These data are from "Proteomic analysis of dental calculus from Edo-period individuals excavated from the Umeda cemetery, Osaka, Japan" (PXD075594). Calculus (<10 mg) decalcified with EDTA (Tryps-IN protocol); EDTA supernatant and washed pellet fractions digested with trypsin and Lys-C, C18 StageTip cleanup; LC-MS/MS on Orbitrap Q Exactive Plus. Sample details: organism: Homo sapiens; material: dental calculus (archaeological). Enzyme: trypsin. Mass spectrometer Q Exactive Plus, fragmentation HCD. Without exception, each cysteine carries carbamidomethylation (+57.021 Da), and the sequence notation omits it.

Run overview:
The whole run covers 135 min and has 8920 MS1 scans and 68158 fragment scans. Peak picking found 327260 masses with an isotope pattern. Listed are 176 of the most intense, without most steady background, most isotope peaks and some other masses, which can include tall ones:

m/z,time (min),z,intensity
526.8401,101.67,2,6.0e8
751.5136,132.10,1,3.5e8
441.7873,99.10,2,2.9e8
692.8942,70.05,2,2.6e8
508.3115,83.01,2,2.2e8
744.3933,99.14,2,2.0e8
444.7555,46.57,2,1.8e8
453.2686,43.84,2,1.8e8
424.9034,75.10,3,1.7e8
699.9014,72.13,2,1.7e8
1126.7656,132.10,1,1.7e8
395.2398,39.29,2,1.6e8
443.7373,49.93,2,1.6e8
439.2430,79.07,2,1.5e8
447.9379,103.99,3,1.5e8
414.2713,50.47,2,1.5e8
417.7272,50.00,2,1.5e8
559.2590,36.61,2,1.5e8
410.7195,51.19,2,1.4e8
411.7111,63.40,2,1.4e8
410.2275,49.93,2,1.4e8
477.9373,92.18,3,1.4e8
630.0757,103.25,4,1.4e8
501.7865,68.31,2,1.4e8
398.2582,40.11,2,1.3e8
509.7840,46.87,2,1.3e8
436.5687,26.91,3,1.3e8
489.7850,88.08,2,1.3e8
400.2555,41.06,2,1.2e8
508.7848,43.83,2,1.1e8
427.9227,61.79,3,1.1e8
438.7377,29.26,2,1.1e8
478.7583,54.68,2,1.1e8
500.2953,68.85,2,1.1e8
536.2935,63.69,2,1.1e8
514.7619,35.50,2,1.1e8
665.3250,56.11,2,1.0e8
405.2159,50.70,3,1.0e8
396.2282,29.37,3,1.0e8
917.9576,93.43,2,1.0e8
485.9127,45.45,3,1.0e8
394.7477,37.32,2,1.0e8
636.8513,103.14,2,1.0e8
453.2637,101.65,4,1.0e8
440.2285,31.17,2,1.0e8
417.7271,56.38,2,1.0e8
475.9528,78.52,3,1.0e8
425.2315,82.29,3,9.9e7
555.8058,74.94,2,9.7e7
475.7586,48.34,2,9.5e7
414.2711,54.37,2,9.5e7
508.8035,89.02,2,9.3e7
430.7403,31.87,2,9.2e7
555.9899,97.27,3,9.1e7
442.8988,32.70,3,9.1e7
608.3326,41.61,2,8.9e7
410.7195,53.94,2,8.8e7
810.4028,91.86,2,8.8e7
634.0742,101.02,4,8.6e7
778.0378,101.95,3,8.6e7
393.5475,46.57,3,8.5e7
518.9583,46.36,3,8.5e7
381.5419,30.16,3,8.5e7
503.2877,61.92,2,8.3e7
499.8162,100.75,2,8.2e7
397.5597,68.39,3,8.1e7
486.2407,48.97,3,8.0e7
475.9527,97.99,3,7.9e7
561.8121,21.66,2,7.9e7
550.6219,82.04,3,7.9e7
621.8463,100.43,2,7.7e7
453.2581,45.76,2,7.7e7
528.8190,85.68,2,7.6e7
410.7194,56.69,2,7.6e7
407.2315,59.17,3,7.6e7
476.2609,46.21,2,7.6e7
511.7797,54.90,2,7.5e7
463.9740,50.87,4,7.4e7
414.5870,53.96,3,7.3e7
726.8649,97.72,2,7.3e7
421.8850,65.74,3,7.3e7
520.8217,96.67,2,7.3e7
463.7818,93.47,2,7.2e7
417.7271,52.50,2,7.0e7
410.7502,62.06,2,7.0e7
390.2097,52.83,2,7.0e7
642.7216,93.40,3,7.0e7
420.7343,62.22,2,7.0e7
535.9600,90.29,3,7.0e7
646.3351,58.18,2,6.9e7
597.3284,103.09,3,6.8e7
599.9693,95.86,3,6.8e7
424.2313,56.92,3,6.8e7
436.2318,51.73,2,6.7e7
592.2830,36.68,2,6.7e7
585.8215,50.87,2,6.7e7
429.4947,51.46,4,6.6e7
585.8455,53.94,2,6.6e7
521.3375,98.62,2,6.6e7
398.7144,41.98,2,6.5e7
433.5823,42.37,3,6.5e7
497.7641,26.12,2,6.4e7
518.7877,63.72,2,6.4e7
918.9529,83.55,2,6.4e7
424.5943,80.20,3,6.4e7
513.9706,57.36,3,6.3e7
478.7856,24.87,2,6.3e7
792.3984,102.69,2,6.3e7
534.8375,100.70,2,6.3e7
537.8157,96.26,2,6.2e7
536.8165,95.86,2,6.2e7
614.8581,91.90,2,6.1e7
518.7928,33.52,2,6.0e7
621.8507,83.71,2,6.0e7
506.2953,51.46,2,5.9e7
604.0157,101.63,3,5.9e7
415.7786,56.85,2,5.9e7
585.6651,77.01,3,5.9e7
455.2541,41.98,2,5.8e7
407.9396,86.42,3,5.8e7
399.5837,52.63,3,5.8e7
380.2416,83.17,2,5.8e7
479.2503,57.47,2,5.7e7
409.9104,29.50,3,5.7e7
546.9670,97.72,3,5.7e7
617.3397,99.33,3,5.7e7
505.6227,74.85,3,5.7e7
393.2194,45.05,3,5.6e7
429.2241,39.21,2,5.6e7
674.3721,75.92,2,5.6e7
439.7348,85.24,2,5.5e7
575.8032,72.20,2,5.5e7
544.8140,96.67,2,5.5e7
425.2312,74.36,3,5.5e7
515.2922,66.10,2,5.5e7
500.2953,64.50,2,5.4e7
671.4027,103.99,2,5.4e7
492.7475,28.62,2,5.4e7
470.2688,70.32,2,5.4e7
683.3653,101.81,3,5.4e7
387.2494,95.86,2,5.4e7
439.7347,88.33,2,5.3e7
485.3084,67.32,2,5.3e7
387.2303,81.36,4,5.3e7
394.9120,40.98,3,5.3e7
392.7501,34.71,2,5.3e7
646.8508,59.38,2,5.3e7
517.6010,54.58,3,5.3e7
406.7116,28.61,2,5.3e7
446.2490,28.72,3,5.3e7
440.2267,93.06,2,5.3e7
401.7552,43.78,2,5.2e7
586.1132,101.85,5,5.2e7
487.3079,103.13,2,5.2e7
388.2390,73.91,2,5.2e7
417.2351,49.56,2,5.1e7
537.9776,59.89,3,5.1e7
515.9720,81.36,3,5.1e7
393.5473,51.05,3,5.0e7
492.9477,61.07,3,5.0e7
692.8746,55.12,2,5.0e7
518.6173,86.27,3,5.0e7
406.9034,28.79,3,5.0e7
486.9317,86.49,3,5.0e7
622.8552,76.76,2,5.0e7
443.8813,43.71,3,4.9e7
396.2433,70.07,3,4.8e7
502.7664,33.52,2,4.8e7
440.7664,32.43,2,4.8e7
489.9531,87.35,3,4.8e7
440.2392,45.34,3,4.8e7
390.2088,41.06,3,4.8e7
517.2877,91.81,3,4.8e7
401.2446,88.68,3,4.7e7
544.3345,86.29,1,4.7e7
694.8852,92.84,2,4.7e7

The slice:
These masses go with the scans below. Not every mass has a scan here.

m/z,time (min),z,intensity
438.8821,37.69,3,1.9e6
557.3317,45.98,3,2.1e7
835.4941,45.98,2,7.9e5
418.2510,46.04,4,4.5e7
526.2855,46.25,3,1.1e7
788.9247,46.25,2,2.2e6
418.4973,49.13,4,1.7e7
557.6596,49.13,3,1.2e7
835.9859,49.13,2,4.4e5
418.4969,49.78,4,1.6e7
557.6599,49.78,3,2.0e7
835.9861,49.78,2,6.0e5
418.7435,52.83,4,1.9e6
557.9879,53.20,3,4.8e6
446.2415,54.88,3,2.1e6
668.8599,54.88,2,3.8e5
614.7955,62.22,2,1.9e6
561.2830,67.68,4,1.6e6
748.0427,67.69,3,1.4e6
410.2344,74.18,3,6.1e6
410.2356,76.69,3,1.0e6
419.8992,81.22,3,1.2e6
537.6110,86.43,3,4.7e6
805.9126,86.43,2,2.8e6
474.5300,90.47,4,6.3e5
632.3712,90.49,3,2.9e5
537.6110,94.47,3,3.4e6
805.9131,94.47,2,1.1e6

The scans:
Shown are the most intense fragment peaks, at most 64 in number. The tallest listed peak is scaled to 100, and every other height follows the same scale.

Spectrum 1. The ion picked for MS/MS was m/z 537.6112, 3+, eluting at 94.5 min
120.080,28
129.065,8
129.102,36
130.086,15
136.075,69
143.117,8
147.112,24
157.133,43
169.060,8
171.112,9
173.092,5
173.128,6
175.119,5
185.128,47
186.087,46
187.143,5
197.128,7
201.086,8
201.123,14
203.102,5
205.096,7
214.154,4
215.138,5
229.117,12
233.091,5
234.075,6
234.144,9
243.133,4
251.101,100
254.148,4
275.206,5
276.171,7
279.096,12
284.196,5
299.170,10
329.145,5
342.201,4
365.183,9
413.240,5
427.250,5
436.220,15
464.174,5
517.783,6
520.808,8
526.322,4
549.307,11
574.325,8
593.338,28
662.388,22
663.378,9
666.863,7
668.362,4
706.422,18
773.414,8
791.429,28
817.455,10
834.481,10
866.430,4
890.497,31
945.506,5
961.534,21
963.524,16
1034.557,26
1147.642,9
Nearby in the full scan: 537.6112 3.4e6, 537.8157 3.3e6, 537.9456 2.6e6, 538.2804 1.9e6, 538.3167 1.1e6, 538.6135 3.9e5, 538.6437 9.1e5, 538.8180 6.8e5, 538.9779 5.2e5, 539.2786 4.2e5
Match: DYGQIAEQLGNFKK (confidence 0.99)
Explained peaks: {"a2": 251.101, "Imm-Y": 136.075, "int(IA)": 185.128, "int(GQ)": 186.087, "int(IA-28)": 157.133, "y1-18": 129.102, "y5": 593.338, "Imm-F": 120.080, "y9": 1034.557, "y1": 147.112, "y6": 706.422, "y8": 963.524, "y1-17": 130.086, "b2": 279.096, "y7-17": 817.455, "y7": 834.481, "int(GQI)": 299.170, "y10": 1147.642, "int(LG)": 171.112, "int(LG-28)": 143.117, "y10^2+": 574.325, "int(AE)": 201.086, "y12^2+": 666.863, "int(FK)": 276.171, "y9^2+": 517.783, "int(AE-28)": 173.092, "y2": 275.206, "y8-18": 945.506, "b4": 464.174, "int(AEQ)": 329.145}

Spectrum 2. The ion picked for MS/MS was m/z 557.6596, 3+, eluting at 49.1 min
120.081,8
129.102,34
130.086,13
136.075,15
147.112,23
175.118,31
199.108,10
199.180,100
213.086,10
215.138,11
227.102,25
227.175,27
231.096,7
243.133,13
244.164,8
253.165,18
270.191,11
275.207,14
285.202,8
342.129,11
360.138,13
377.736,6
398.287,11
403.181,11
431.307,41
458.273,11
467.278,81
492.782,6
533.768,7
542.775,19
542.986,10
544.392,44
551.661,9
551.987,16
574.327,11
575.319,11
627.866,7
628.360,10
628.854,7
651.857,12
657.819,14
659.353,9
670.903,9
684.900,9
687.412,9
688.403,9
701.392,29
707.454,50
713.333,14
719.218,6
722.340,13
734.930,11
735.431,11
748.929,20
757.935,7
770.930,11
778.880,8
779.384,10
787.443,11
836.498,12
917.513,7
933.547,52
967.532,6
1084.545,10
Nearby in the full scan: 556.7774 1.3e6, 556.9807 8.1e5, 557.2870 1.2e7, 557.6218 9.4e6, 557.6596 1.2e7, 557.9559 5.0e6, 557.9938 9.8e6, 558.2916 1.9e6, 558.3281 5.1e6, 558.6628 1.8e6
Match: LRVQTRTQ(+0.98)IASLQR (confidence 0.90); LRVQ(+0.98)TRTQIASLQR (confidence 0.05)
Positional isomers that this scan does not fully resolve.
Explained peaks (first sequence): {"y1": 175.118, "y12^2+": 701.392, "b13^2+": 748.929, "b2-17": 253.165, "precursor-17^3+": 551.987, "y11^2+": 651.857, "y5": 574.327, "y13-17^2+": 770.930, "b2": 270.191, "b11^2+": 628.360, "b12^2+": 684.900, "precursor-18^3+": 551.661, "y6": 687.412, "b8^2+": 492.782, "b8-17": 967.532, "b6^2+": 377.736}

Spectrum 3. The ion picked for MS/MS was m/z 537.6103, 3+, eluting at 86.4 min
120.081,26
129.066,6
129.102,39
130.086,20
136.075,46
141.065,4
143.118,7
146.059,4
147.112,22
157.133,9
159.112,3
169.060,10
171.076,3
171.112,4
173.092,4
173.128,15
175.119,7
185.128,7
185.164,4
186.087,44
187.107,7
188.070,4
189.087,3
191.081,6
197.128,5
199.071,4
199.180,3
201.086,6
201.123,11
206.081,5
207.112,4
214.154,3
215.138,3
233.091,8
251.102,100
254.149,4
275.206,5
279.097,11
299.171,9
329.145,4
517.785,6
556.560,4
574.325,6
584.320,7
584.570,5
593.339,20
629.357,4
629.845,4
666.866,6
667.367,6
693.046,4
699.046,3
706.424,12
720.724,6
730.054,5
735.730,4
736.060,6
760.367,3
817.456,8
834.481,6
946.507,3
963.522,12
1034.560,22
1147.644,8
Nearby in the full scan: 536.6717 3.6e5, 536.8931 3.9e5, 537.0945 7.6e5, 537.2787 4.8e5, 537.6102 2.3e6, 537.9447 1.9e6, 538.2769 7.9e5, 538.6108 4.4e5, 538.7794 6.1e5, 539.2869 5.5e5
The same precursor as scan 1, but 8 min earlier. Shared peaks include scan 1's y6, y7, y8, y9, y9^2+, y10, y10^2+ and y12^2+.
Match: DYGQIAEQLGNFKK (confidence 0.99)
Explained peaks: {"a2": 251.102, "Imm-Y": 136.075, "int(GQ)": 186.087, "y1-18": 129.102, "Imm-F": 120.081, "y1": 147.112, "y9": 1034.560, "y5": 593.339, "y1-17": 130.086, "y6": 706.424, "y8": 963.522, "b2": 279.097, "int(GQI)": 299.171, "int(IA-28)": 157.133, "y10": 1147.644, "y7-17": 817.456, "int(LG-28)": 143.118, "int(IA)": 185.128, "y7": 834.481, "y10^2+": 574.325, "int(AE)": 201.086, "y12^2+ isotope": 667.367, "y9^2+": 517.785, "y12^2+": 666.866, "y2": 275.206, "int(LG)": 171.112, "int(AEQ)": 329.145, "int(AE-28)": 173.092, "y11-17^2+": 629.845}

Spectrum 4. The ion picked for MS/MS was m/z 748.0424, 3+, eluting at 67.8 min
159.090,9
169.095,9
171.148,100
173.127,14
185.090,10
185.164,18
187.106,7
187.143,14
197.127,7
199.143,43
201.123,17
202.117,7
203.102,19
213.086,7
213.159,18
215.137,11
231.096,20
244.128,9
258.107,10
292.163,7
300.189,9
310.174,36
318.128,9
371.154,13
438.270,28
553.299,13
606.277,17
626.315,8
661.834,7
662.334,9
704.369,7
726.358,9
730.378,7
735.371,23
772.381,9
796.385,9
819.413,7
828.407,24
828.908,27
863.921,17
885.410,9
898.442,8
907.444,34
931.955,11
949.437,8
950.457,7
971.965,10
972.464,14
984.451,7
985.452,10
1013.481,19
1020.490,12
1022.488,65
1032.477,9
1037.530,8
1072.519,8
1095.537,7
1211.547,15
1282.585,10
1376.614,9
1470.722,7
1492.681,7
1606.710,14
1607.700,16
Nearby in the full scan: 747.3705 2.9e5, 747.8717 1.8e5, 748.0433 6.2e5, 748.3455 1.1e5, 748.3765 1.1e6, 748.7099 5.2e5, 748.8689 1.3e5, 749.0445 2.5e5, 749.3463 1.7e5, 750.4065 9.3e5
Match: VVTESAWFAARPSGTEDKYK (confidence 0.99)
Explained peaks: {"a2": 171.148, "y18^2+": 1022.488, "b2": 199.143, "y2": 310.174, "y16^2+": 907.444, "y3": 438.270, "y14^2+ isotope": 828.908, "y14^2+": 828.407, "y13^2+": 735.371, "int(TE)": 231.096, "int(TE-28)": 203.102, "y18-18^2+": 1013.481, "int(VT)": 201.123, "y15^2+": 863.921, "int(VT-28)": 173.127, "y17^2+ isotope": 972.464, "y4": 553.299, "y17^2+": 971.965, "int(PS)": 185.090, "int(TES)": 318.128, "b3": 300.189, "b15-17^2+": 772.381, "y12^2+ isotope": 662.334, "y13-18^2+": 726.358, "Imm-W": 159.090, "int(DK)": 244.128, "y16-18^2+": 898.442, "y11^2+": 626.315, "y2-18": 292.163, "y12^2+": 661.834, "int(TE-18)": 213.086, "y14-18^2+": 819.413}

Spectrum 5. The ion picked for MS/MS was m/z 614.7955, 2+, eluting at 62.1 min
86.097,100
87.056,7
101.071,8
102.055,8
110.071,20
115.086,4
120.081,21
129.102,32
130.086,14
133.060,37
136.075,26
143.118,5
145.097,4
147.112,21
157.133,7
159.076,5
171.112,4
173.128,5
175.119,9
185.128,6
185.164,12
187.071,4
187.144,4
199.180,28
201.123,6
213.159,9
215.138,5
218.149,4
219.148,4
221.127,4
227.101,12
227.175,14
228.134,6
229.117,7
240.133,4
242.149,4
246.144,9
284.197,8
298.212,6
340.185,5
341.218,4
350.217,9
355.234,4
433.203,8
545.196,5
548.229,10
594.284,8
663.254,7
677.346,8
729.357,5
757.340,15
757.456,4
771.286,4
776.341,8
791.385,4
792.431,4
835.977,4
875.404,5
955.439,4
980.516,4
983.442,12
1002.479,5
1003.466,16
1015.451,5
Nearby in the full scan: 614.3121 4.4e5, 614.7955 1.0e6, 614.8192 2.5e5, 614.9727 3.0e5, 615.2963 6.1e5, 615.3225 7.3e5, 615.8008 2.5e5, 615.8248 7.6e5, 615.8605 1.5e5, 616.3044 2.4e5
Match: VLHDEYPELN (confidence 0.99)
Explained peaks: {"Imm-L/I": 86.097, "y1": 133.060, "Imm-Y": 136.075, "Imm-H": 110.071, "b8": 983.442, "a2": 185.164, "y2": 246.144, "b3": 350.217, "b2": 213.159, "Imm-E": 102.055, "b5": 594.284, "Imm-N": 87.056, "y2-17": 229.117, "y2-18": 228.134, "int(HDEY)": 545.196, "int(PEL)": 340.185}

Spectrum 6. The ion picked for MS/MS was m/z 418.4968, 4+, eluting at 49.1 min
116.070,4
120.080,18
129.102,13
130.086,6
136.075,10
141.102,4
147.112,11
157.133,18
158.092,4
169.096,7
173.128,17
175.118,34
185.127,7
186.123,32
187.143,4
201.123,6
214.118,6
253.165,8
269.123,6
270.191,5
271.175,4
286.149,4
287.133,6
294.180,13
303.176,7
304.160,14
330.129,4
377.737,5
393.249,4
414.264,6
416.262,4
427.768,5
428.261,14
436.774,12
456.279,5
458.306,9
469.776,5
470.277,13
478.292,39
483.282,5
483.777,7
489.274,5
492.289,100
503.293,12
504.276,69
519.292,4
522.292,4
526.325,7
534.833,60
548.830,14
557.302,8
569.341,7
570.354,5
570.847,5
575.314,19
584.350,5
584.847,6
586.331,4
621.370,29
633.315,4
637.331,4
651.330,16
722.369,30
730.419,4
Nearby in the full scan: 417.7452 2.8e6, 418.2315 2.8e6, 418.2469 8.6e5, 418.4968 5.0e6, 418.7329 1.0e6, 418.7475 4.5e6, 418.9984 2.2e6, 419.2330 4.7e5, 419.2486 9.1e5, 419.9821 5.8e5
The same neutral mass as scan 2, at another charge and at about the same time. A modification may sit on another residue here, which would move the fragments between the two sites. Shared peaks include scan 2's b2, b6^2+ and y1.
Match: LRVQTRTQIASLQ(+0.98)R (confidence 0.95)
Explained peaks: {"b8^2+": 492.289, "y4": 504.276, "y1": 175.118, "y5": 575.314, "b9^2+": 548.830, "b7^2+": 428.261, "y2": 304.160, "b2-17": 253.165, "y5-18": 557.302, "b8-17^2+": 483.777, "y2-17": 287.133, "b10^2+ isotope": 584.847, "b6^2+": 377.737, "b10^2+": 584.350, "b8-18^2+": 483.282, "b2": 270.191, "y1-17": 158.092, "y2-18": 286.149}

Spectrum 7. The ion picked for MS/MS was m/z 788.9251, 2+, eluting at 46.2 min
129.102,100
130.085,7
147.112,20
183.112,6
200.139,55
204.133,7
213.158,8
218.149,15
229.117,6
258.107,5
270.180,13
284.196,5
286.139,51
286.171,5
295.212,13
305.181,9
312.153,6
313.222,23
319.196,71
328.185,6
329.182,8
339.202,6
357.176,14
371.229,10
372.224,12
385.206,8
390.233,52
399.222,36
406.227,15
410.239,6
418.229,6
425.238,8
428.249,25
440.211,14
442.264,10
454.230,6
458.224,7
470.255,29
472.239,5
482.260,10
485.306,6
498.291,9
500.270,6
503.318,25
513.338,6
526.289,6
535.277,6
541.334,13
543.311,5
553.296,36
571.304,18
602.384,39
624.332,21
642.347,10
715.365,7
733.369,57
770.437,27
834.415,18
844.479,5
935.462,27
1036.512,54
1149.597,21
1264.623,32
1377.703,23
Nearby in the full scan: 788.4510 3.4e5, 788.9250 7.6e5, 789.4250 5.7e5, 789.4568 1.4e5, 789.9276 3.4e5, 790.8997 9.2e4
Match: AKIDITTTPTETTGK (confidence 0.99)
Explained peaks: {"y1-18": 129.102, "y7": 733.369, "b2": 200.139, "y10": 1036.512, "y12": 1264.623, "y9": 935.462, "b4": 428.249, "b3": 313.222, "y13": 1377.703, "y11": 1149.597, "y1": 147.112, "y8": 834.415, "y4": 406.227, "b3-18": 295.212, "b5": 541.334, "y3": 305.181, "y2": 204.133, "y7-18": 715.365, "y1-17": 130.085, "a5": 513.338, "b2-17": 183.112, "b4-18": 410.239, "b8": 844.479}

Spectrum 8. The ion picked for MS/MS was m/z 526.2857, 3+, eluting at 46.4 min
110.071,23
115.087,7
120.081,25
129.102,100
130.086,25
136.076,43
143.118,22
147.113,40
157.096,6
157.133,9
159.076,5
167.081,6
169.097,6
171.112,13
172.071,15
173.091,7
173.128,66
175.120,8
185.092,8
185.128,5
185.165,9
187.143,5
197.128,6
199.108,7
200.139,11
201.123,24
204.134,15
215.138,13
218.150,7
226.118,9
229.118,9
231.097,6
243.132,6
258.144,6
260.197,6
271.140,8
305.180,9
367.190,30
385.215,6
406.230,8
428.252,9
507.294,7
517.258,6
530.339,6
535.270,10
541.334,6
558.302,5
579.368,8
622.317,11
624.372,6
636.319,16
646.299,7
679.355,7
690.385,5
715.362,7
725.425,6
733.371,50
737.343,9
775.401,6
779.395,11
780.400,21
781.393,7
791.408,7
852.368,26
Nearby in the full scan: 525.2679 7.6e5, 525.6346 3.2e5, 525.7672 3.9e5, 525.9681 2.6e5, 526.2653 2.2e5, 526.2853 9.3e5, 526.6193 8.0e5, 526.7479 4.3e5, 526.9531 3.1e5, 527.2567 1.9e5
The same neutral mass as scan 7, in a different charge state and at about the same time. Recurring here: that scan's b2, b4, b5, y1, y2, y3, y4 and y7.
Match: AKIDITTTPTETTGK (confidence 0.99)
Explained peaks: {"y1-18": 129.102, "y7": 733.371, "y1": 147.113, "y7^2+": 367.190, "y1-17": 130.086, "y6": 636.319, "y2": 204.134, "b2": 200.139, "y5": 535.270, "y3": 305.180, "b4": 428.252, "y4": 406.230, "y7-18": 715.362, "b7-18": 725.425, "b5": 541.334, "b6-18": 624.372, "y5-18": 517.258}

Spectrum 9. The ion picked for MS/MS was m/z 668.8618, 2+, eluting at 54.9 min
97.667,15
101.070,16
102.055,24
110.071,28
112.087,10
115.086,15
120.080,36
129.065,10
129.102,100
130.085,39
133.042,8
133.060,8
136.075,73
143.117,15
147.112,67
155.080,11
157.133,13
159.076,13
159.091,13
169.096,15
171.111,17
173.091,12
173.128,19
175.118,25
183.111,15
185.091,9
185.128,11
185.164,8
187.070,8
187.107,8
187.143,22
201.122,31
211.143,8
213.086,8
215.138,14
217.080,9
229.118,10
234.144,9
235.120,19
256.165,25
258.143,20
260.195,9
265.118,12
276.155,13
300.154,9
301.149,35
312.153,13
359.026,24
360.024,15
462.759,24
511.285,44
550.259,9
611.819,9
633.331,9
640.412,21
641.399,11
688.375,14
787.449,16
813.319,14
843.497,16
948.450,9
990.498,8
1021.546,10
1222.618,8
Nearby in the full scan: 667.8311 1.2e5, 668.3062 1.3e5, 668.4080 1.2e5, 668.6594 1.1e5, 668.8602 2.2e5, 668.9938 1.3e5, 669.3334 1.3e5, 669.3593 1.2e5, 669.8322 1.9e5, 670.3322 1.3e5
Match: VTDPHVAEVLEK (confidence 0.95)
Explained peaks: {"y1-18": 129.102, "y1": 147.112, "y9^2+": 511.285, "y1-17": 130.085, "b2": 201.122, "Imm-H": 110.071, "y8^2+": 462.759, "Imm-E": 102.055, "y2-18": 258.143, "a2": 173.128, "y7": 787.449, "b2-18": 183.111, "y2": 276.155, "int(VAE)": 300.154, "int(PHVAEV)": 633.331, "b5": 550.259}

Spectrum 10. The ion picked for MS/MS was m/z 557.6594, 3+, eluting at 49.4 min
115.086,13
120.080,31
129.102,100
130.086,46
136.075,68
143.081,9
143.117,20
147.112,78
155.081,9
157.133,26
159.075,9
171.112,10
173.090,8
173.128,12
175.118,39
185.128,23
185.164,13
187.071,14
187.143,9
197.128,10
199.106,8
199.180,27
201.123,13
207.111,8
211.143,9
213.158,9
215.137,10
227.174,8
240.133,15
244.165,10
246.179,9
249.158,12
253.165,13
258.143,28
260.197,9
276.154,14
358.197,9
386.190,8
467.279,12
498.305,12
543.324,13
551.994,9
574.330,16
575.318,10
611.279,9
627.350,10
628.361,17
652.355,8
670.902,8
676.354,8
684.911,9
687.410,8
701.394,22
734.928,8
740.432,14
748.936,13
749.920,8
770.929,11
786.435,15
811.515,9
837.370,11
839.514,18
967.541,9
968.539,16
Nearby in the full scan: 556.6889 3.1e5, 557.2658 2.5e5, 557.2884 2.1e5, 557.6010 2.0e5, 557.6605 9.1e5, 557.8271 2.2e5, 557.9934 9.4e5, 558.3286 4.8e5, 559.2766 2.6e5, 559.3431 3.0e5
Same precursor as scan 2 and at about the same time. A modification may sit on another residue here, which would move the fragments between the two sites. Shared peaks include that scan's b11^2+, b12^2+, b13^2+, y1, y5, y6 and y12^2+.
Match: LRVQ(+0.98)TRTQIASLQR (confidence 0.90); LRVQTRTQ(+0.98)IASLQR (confidence 0.10)
Positional isomers that this scan does not fully resolve.
Explained peaks (first sequence): {"y1": 175.118, "y12^2+": 701.394, "b11^2+": 628.361, "y5": 574.330, "b13-17^2+": 740.432, "b13^2+": 748.936, "b2-17": 253.165, "b4": 498.305, "y13-17^2+": 770.929, "b12^2+": 684.911, "b8-17": 967.541, "precursor-17^3+": 551.994, "y6": 687.410}

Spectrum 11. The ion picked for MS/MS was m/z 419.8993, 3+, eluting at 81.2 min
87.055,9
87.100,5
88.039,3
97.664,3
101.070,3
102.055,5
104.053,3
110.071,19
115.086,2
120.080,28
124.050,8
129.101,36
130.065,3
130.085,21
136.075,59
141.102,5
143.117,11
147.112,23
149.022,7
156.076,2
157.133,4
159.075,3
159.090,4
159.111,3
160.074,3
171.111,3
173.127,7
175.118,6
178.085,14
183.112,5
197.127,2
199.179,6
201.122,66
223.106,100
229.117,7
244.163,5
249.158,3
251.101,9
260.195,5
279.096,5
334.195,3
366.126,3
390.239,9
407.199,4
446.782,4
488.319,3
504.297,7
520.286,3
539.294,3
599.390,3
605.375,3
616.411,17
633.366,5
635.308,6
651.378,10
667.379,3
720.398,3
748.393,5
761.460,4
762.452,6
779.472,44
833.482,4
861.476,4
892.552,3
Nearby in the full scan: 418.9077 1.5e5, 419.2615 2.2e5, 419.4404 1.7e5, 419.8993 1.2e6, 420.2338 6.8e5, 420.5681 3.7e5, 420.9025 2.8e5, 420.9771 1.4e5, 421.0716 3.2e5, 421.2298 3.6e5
Match: SYDIYSRLLK (confidence 0.99)
Explained peaks: {"a2": 223.106, "int(DI-28)": 201.122, "Imm-Y": 136.075, "y6": 779.472, "y1-18": 129.101, "y1": 147.112, "y1-17": 130.085, "y5": 616.411, "y6^2+": 390.239, "b2": 251.101, "int(DI)": 229.117, "y8^2+": 504.297, "y6-17": 762.452, "int(YD)": 279.096, "y2": 260.195, "y7^2+": 446.782, "int(YSR)": 407.199, "y6-18": 761.460, "y7": 892.552, "b3": 366.126, "Imm-D": 88.039, "y5-17": 599.390, "int(IYSR)": 520.286}

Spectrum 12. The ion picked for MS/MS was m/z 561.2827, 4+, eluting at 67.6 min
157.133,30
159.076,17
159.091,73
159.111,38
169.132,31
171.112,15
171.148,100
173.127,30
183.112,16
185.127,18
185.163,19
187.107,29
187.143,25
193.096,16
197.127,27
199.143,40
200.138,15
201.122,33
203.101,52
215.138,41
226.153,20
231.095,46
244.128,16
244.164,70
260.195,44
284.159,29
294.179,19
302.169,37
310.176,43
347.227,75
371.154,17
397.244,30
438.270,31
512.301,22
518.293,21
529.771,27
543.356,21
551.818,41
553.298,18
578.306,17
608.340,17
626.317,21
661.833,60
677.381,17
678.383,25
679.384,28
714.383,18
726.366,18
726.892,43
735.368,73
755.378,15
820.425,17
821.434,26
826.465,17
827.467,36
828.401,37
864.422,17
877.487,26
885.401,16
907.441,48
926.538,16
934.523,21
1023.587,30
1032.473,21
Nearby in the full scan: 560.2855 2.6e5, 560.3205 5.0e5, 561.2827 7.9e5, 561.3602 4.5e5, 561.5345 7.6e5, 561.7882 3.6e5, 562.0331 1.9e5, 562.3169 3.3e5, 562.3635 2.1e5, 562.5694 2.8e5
Same neutral mass as scan 4, in a different charge state and at about the same time. The peaks in common include that scan's y2, y3, y4, y11^2+, y12^2+, y13^2+, y14^2+ and y16^2+.
Match: VVTESAWFAARPSGTEDKYK (confidence 0.90)
Explained peaks: {"a2": 171.148, "y13^2+": 735.368, "Imm-W": 159.091, "y12^2+": 661.833, "y16^2+": 907.441, "y2": 310.176, "b2": 199.143, "y14^2+": 828.401, "y3": 438.270, "y11^2+": 626.317, "y13-18^2+": 726.366, "y4": 553.298}

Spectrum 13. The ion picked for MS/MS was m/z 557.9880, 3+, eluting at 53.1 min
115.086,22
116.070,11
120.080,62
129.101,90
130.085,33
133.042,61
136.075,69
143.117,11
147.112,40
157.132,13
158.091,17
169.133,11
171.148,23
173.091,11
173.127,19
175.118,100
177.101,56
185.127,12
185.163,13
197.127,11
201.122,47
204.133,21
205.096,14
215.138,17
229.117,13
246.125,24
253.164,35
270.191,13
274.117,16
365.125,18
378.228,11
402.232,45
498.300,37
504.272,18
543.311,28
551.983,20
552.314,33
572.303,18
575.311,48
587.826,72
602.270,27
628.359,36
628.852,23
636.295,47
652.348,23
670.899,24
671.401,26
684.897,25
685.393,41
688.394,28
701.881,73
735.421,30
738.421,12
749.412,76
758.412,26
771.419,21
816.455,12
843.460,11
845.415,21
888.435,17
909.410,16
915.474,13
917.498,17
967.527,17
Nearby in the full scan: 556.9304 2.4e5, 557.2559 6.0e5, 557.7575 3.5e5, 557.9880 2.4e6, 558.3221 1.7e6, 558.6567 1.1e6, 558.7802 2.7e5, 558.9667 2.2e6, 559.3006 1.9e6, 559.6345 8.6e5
Against scan 6, this peptide measures about 0.98 Da heavier. The peaks in common include scan 6's b2, y1, y4 and y5. Moved by the same mass, divided by the ion's charge: scan 6's b6^2+ to 378.228.
Match: LRVQ(+0.98)TRTQIASLQ(+0.98)R (confidence 0.99)
Explained peaks: {"y1": 175.118, "b13^2+": 749.412, "y12^2+": 701.881, "y10^2+": 587.826, "y5": 575.311, "b12^2+ isotope": 685.393, "b4": 498.300, "b11^2+": 628.359, "b2-17": 253.164, "precursor-17^3+": 552.314, "y6": 688.394, "b12^2+": 684.897, "y11^2+": 652.348, "y13-17^2+": 771.419, "precursor-18^3+": 551.983, "y4": 504.272, "y8": 917.498, "y1-17": 158.091, "b8-17": 967.527, "b2": 270.191, "y7": 816.455, "b6-17": 738.421, "b6^2+": 378.228}

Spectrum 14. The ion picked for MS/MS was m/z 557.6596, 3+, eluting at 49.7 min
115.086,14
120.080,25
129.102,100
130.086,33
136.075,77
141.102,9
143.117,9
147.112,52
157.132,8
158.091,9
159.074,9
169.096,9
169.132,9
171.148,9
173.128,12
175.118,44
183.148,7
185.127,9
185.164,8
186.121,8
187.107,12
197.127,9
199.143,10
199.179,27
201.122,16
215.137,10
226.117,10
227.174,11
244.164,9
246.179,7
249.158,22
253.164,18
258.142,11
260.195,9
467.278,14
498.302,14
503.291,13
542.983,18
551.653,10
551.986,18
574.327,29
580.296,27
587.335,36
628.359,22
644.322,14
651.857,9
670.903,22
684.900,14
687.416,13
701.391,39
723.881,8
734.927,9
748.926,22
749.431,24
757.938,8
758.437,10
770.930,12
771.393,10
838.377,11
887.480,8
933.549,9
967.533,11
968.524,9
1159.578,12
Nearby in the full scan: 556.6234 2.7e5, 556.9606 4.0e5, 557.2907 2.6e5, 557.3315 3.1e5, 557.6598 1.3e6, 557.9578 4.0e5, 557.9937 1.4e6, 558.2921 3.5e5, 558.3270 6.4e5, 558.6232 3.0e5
Same precursor as scan 2. A modification may sit on another residue here, which would move the fragments between the two sites. Recurring here: scan 2's b11^2+, b12^2+, b13^2+, y1, y5, y6, y11^2+ and y12^2+.
Match: LRVQ(+0.98)TRTQIASLQR (confidence 0.98)
Explained peaks: {"y1": 175.118, "y12^2+": 701.391, "y10^2+": 587.335, "y5": 574.327, "b13^2+ isotope": 749.431, "b13^2+": 748.926, "b11^2+": 628.359, "precursor-17^3+": 551.986, "b2-17": 253.164, "b12^2+": 684.900, "b4": 498.302, "y6": 687.416, "y4": 503.291, "y13-17^2+": 770.930, "b8-17": 967.533, "precursor-18^3+": 551.653, "y11^2+": 651.857, "y1-17": 158.091}

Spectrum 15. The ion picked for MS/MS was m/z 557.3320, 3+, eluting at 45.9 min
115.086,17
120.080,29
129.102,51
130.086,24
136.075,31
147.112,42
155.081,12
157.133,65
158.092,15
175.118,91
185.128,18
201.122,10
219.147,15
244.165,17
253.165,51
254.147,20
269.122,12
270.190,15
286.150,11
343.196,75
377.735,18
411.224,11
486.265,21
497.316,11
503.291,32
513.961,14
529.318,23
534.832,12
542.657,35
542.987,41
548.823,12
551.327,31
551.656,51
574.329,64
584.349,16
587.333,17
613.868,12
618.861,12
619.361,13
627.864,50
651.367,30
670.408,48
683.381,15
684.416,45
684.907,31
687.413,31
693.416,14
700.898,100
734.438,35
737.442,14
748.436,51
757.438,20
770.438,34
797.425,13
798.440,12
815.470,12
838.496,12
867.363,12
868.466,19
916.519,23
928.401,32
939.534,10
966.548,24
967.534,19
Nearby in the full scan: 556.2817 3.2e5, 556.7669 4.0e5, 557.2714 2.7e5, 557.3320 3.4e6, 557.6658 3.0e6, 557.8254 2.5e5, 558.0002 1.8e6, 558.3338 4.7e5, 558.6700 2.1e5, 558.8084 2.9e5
Against scan 10, this peptide measures about 0.98 Da lighter. Recurring here: scan 10's y1, y5 and y6. Moved by the same mass, divided by the ion's charge: scan 10's b4 to 497.316, b11^2+ to 627.864, b13^2+ to 748.436, y12^2+ to 700.898.
Match: LRVQTRTQIASLQR (confidence 0.99)
Explained peaks: {"y12^2+": 700.898, "y1": 175.118, "int(TQI)": 343.196, "int(IA-28)": 157.133, "y5": 574.329, "b13^2+": 748.436, "precursor-17^3+": 551.656, "b2-17": 253.165, "b11^2+": 627.864, "y13-17^2+": 770.438, "y4": 503.291, "y6": 687.413, "precursor-18^3+": 551.327, "y11^2+": 651.367, "b8-17": 966.548, "y8": 916.519, "y4-17": 486.265, "b6^2+": 377.735, "int(IA)": 185.128, "y10^2+": 587.333, "b10^2+": 584.349, "b2": 270.190, "y1-17": 158.092, "b6-17": 737.442, "b11-18^2+ isotope": 619.361, "b9^2+": 548.823, "y7": 815.470, "b11-18^2+": 618.861, "y7-17": 798.440, "b4": 497.316, "y2-17": 286.150, "int(SL)": 201.122}

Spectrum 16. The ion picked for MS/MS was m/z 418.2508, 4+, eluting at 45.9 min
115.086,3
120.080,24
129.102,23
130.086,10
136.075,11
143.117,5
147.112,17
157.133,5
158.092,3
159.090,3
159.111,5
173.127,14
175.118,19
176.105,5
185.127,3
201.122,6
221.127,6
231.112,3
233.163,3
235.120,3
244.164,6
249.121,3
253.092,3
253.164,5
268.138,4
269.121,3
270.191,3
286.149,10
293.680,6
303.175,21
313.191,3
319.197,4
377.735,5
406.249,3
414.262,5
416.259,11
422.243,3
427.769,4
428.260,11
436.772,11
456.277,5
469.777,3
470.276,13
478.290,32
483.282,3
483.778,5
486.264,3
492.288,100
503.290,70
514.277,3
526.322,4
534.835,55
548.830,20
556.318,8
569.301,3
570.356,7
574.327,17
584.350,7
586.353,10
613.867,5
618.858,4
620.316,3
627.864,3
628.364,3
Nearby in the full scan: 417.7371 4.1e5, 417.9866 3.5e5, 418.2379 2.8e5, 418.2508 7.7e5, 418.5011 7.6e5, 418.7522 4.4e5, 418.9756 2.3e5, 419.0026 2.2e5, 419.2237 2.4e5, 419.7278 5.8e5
Same neutral mass as scan 15, at another charge and at about the same time. Shared peaks include that scan's b2, b6^2+, b9^2+, b10^2+, b11^2+, y1, y4 and y5.
Match: LRVQTRTQIASLQR (confidence 0.99)
Explained peaks: {"b8^2+": 492.288, "y4": 503.290, "y2": 303.175, "b9^2+": 548.830, "y1": 175.118, "y5": 574.327, "int(SL-28)": 173.127, "b7^2+": 428.260, "y3": 416.259, "y2-17": 286.149, "y5-18": 556.318, "b10^2+": 584.350, "int(SL)": 201.122, "b2-17": 253.164, "int(IA-28)": 157.133, "b6^2+": 377.735, "b8-17^2+": 483.778, "b11-18^2+": 618.858, "b2": 270.191, "b8-18^2+": 483.282, "int(IA)": 185.127, "y4-17": 486.264, "b11^2+ isotope": 628.364, "y1-17": 158.092, "b11^2+": 627.864}

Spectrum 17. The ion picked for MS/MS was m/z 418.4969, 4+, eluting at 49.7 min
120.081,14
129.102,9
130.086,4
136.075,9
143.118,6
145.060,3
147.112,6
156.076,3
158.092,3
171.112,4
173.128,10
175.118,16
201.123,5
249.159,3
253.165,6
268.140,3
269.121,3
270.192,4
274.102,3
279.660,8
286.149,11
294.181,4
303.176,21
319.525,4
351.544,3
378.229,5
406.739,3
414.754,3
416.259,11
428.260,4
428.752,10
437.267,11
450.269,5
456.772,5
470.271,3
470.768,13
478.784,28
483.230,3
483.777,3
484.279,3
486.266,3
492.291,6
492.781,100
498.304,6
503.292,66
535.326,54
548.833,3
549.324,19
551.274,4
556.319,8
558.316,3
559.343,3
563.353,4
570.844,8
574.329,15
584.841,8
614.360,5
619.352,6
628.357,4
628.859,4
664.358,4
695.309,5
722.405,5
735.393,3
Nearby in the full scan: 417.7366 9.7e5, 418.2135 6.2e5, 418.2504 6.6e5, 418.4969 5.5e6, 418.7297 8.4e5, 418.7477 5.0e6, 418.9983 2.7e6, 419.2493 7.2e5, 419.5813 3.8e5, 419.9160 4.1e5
The same neutral mass as scan 2, at another charge. A modification may sit on another residue here, which would move the fragments between the two sites. Shared peaks include scan 2's b2, b8^2+, b11^2+, y1 and y5.
Match: LRVQ(+0.98)TRTQIASLQR (confidence 0.95)
Explained peaks: {"b8^2+": 492.781, "y4": 503.292, "y2": 303.176, "b9^2+": 549.324, "y1": 175.118, "y5": 574.329, "y2-17": 286.149, "y3": 416.259, "int(SL-28)": 173.128, "b7^2+": 428.752, "y5-18": 556.319, "b10^2+": 584.841, "b2-17": 253.165, "b4": 498.304, "b11-18^2+": 619.352, "int(SL)": 201.123, "b6^2+": 378.229, "b11^2+ isotope": 628.859, "b11^2+": 628.357, "b2": 270.192, "y4-17": 486.266, "b8-18^2+ isotope": 484.279, "b8-18^2+": 483.777, "y1-17": 158.092}

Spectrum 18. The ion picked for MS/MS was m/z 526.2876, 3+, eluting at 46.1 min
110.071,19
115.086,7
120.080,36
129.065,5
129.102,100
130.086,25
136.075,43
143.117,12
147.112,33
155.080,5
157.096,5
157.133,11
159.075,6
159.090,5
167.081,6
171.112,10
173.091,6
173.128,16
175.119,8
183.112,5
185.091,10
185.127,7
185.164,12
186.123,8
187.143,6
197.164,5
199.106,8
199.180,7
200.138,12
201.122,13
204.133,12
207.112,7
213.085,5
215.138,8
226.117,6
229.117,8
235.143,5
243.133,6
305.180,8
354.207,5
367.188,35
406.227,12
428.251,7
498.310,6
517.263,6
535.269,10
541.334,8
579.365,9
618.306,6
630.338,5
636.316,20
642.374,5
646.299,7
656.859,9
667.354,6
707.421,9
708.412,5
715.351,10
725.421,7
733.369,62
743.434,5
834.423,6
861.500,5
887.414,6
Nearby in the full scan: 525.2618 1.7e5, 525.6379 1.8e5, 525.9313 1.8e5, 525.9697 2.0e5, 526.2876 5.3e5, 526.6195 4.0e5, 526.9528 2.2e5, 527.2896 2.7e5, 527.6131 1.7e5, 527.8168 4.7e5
The same neutral mass as scan 7, in a different charge state and at about the same time. Recurring here: that scan's b4, b5, y1, y2, y3, y4, y7 and y8.
Match: AKIDITTTPTETTGK (confidence 0.99)
Explained peaks: {"y1-18": 129.102, "y7": 733.369, "y7^2+": 367.188, "y1": 147.112, "y1-17": 130.086, "y6": 636.316, "b2": 200.138, "y2": 204.133, "y4": 406.227, "y5": 535.269, "y3": 305.180, "b5": 541.334, "y2-18": 186.123, "b4": 428.251, "b7-18": 725.421, "y8": 834.423, "y5-18": 517.263, "y6-18": 618.306, "b2-17": 183.112, "b6": 642.374}

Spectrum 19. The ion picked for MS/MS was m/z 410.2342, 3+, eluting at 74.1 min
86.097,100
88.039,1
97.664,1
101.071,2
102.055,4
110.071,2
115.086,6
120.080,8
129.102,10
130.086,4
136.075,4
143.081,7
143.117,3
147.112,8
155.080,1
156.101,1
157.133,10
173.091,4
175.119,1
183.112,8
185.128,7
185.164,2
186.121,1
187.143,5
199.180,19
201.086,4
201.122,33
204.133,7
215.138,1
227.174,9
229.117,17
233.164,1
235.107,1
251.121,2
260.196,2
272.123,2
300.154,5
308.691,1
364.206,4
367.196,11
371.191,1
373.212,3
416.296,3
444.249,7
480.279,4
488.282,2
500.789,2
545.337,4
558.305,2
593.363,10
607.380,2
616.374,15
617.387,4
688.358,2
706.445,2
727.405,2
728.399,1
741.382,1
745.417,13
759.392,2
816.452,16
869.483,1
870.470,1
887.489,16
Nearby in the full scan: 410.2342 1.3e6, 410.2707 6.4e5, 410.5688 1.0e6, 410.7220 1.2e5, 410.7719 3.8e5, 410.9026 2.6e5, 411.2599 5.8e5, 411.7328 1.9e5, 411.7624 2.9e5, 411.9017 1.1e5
Match: LDIAAEAERLK (confidence 0.65); LDLAAEAERLK (confidence 0.35)
Leucine and isoleucine cannot be told apart here.
Explained peaks (first sequence): {"Imm-L/I": 86.097, "a2": 201.122, "b2": 229.117, "y7": 816.452, "y8": 887.489, "y5": 616.374, "y6": 745.417, "int(IA-28)": 157.133, "y1-18": 129.102, "y1": 147.112, "y8^2+": 444.249, "int(AA)": 143.081, "int(IA)": 185.128, "int(AA-28)": 115.086, "int(DIA)": 300.154, "y1-17": 130.086, "y4": 545.337, "int(AE)": 201.086, "y6-18^2+": 364.206, "int(AE-28)": 173.091, "Imm-E": 102.055, "y3": 416.296, "y6^2+": 373.212, "y6-18": 727.405, "int(AAE)": 272.123, "y2": 260.196, "y9^2+": 500.789, "y10^2+": 558.305, "y5^2+": 308.691, "y8-17": 870.470, "int(DIAA)": 371.191, "y8-18": 869.483, "Imm-D": 88.039}

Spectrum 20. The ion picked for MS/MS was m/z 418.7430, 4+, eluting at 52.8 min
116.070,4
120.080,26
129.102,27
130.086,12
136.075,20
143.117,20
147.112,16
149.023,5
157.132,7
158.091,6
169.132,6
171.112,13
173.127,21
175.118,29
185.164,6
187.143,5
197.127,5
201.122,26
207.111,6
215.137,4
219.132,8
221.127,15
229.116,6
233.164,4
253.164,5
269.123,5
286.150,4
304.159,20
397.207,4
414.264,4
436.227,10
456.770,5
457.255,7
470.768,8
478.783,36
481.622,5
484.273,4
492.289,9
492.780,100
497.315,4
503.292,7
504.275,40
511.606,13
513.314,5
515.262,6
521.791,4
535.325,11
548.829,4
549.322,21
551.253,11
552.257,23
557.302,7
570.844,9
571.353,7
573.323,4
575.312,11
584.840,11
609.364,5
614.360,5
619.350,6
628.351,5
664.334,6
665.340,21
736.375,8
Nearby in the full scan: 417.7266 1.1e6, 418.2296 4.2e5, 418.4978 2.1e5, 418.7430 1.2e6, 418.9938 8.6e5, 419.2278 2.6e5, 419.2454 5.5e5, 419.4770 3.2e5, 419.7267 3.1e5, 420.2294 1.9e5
Same neutral mass as scan 13, in a different charge state and at about the same time. A modification may sit on another residue here, which would move the fragments between the two sites. The peaks in common include that scan's b11^2+, y1, y4 and y5.
Match: LRVQTRTQ(+0.98)IASLQ(+0.98)R (confidence 0.80); LRVQ(+0.98)TRTQIASLQ(+0.98)R (confidence 0.15)
Positional isomers that this scan does not fully resolve.
Explained peaks (first sequence): {"b8^2+": 492.780, "y4": 504.275, "y1": 175.118, "b9^2+": 549.322, "y2": 304.159, "b10^2+": 584.840, "y5": 575.312, "y5-18": 557.302, "b11-18^2+": 619.350, "y1-17": 158.091, "b2-17": 253.164, "b11^2+": 628.351, "y2-18": 286.150, "b4": 497.315}

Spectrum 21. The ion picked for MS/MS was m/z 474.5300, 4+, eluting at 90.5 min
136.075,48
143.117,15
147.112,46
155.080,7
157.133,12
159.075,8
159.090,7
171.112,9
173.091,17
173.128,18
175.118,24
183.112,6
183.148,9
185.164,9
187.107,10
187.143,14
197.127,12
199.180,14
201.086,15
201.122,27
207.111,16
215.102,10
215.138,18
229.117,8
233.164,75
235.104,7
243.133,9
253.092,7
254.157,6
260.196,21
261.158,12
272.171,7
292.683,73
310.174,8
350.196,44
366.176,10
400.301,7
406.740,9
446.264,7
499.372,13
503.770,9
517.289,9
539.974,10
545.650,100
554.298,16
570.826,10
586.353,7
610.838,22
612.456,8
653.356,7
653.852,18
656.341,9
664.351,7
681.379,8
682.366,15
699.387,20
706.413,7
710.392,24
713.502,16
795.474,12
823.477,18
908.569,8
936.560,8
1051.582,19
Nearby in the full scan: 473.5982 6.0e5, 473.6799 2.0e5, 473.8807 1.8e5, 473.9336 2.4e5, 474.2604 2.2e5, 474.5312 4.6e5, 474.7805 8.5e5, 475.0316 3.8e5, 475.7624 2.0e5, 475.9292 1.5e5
Match: FIPRQITNLIDGVRPR (confidence 0.90)
Explained peaks: {"y14^3+": 545.650, "a2": 233.164, "y5^2+": 292.683, "y6^2+": 350.196, "int(PRQITN)": 710.392, "y1": 175.118, "y6": 699.387, "y6-17": 682.366, "b2": 261.158, "y10^2+": 570.826, "y7^2+": 406.740, "y6-18": 681.379, "y2": 272.171}

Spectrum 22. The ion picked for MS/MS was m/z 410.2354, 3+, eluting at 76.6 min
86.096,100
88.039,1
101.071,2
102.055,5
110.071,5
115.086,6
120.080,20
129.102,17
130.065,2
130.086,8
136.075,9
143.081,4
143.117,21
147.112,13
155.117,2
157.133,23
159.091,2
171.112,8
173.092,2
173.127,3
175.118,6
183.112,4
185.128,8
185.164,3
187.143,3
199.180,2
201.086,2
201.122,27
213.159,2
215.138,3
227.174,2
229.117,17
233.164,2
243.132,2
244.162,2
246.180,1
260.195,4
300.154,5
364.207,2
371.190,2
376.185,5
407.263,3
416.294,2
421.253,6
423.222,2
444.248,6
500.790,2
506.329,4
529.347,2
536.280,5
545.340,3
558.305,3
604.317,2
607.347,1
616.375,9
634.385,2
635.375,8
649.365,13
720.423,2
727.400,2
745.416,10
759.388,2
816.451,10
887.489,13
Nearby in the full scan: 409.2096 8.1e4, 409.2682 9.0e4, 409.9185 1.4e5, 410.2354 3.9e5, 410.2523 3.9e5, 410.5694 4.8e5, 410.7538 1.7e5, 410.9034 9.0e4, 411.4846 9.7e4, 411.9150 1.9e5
Match: LDIAAEAERLK (confidence 0.65); LDLAAEAERLK (confidence 0.35)
Leucine and isoleucine cannot be told apart here.
Explained peaks (first sequence): {"Imm-L/I": 86.096, "a2": 201.122, "int(IA-28)": 157.133, "y1-18": 129.102, "b2": 229.117, "y8": 887.489, "y1": 147.112, "y6": 745.416, "y7": 816.451, "y5": 616.375, "y1-17": 130.086, "int(IA)": 185.128, "y8^2+": 444.248, "int(AA-28)": 115.086, "Imm-E": 102.055, "int(DIA)": 300.154, "y2": 260.195, "int(AA)": 143.081, "y10^2+": 558.305, "y4": 545.340, "int(AE-28)": 173.092, "y9^2+": 500.790, "y6-18^2+": 364.207, "y3": 416.294, "int(AE)": 201.086, "y6-18": 727.400, "int(DIAA)": 371.190, "Imm-D": 88.039}

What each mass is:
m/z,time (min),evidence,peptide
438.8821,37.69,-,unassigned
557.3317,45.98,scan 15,LRVQTRTQIASLQR
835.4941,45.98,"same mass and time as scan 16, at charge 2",LRVQTRTQIASLQR
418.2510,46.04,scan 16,LRVQTRTQIASLQR
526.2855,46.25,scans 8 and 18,AKIDITTTPTETTGK
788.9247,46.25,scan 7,AKIDITTTPTETTGK
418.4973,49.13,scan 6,LRVQTRTQIASLQ(+0.98)R
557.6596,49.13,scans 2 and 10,LRVQTRTQ(+0.98)IASLQR (site uncertain)
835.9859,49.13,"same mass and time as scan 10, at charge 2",LRVQ(+0.98)TRTQIASLQR (site uncertain)
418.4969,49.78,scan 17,LRVQ(+0.98)TRTQIASLQR
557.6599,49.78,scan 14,LRVQ(+0.98)TRTQIASLQR
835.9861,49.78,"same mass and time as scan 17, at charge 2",LRVQ(+0.98)TRTQIASLQR
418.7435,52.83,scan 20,LRVQTRTQ(+0.98)IASLQ(+0.98)R (site uncertain)
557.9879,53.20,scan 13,LRVQ(+0.98)TRTQIASLQ(+0.98)R
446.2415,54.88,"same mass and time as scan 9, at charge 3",VTDPHVAEVLEK
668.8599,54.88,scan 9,VTDPHVAEVLEK
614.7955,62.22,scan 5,VLHDEYPELN
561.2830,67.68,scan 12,VVTESAWFAARPSGTEDKYK
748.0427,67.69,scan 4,VVTESAWFAARPSGTEDKYK
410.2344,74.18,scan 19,LDIAAEAERLK (I or L uncertain)
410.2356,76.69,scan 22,LDIAAEAERLK (I or L uncertain)
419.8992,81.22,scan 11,SYDIYSRLLK
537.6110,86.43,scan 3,DYGQIAEQLGNFKK
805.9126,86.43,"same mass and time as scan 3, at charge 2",DYGQIAEQLGNFKK
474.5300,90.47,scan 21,FIPRQITNLIDGVRPR
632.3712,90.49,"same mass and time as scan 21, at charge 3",FIPRQITNLIDGVRPR
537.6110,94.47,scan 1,DYGQIAEQLGNFKK
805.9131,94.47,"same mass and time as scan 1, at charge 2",DYGQIAEQLGNFKK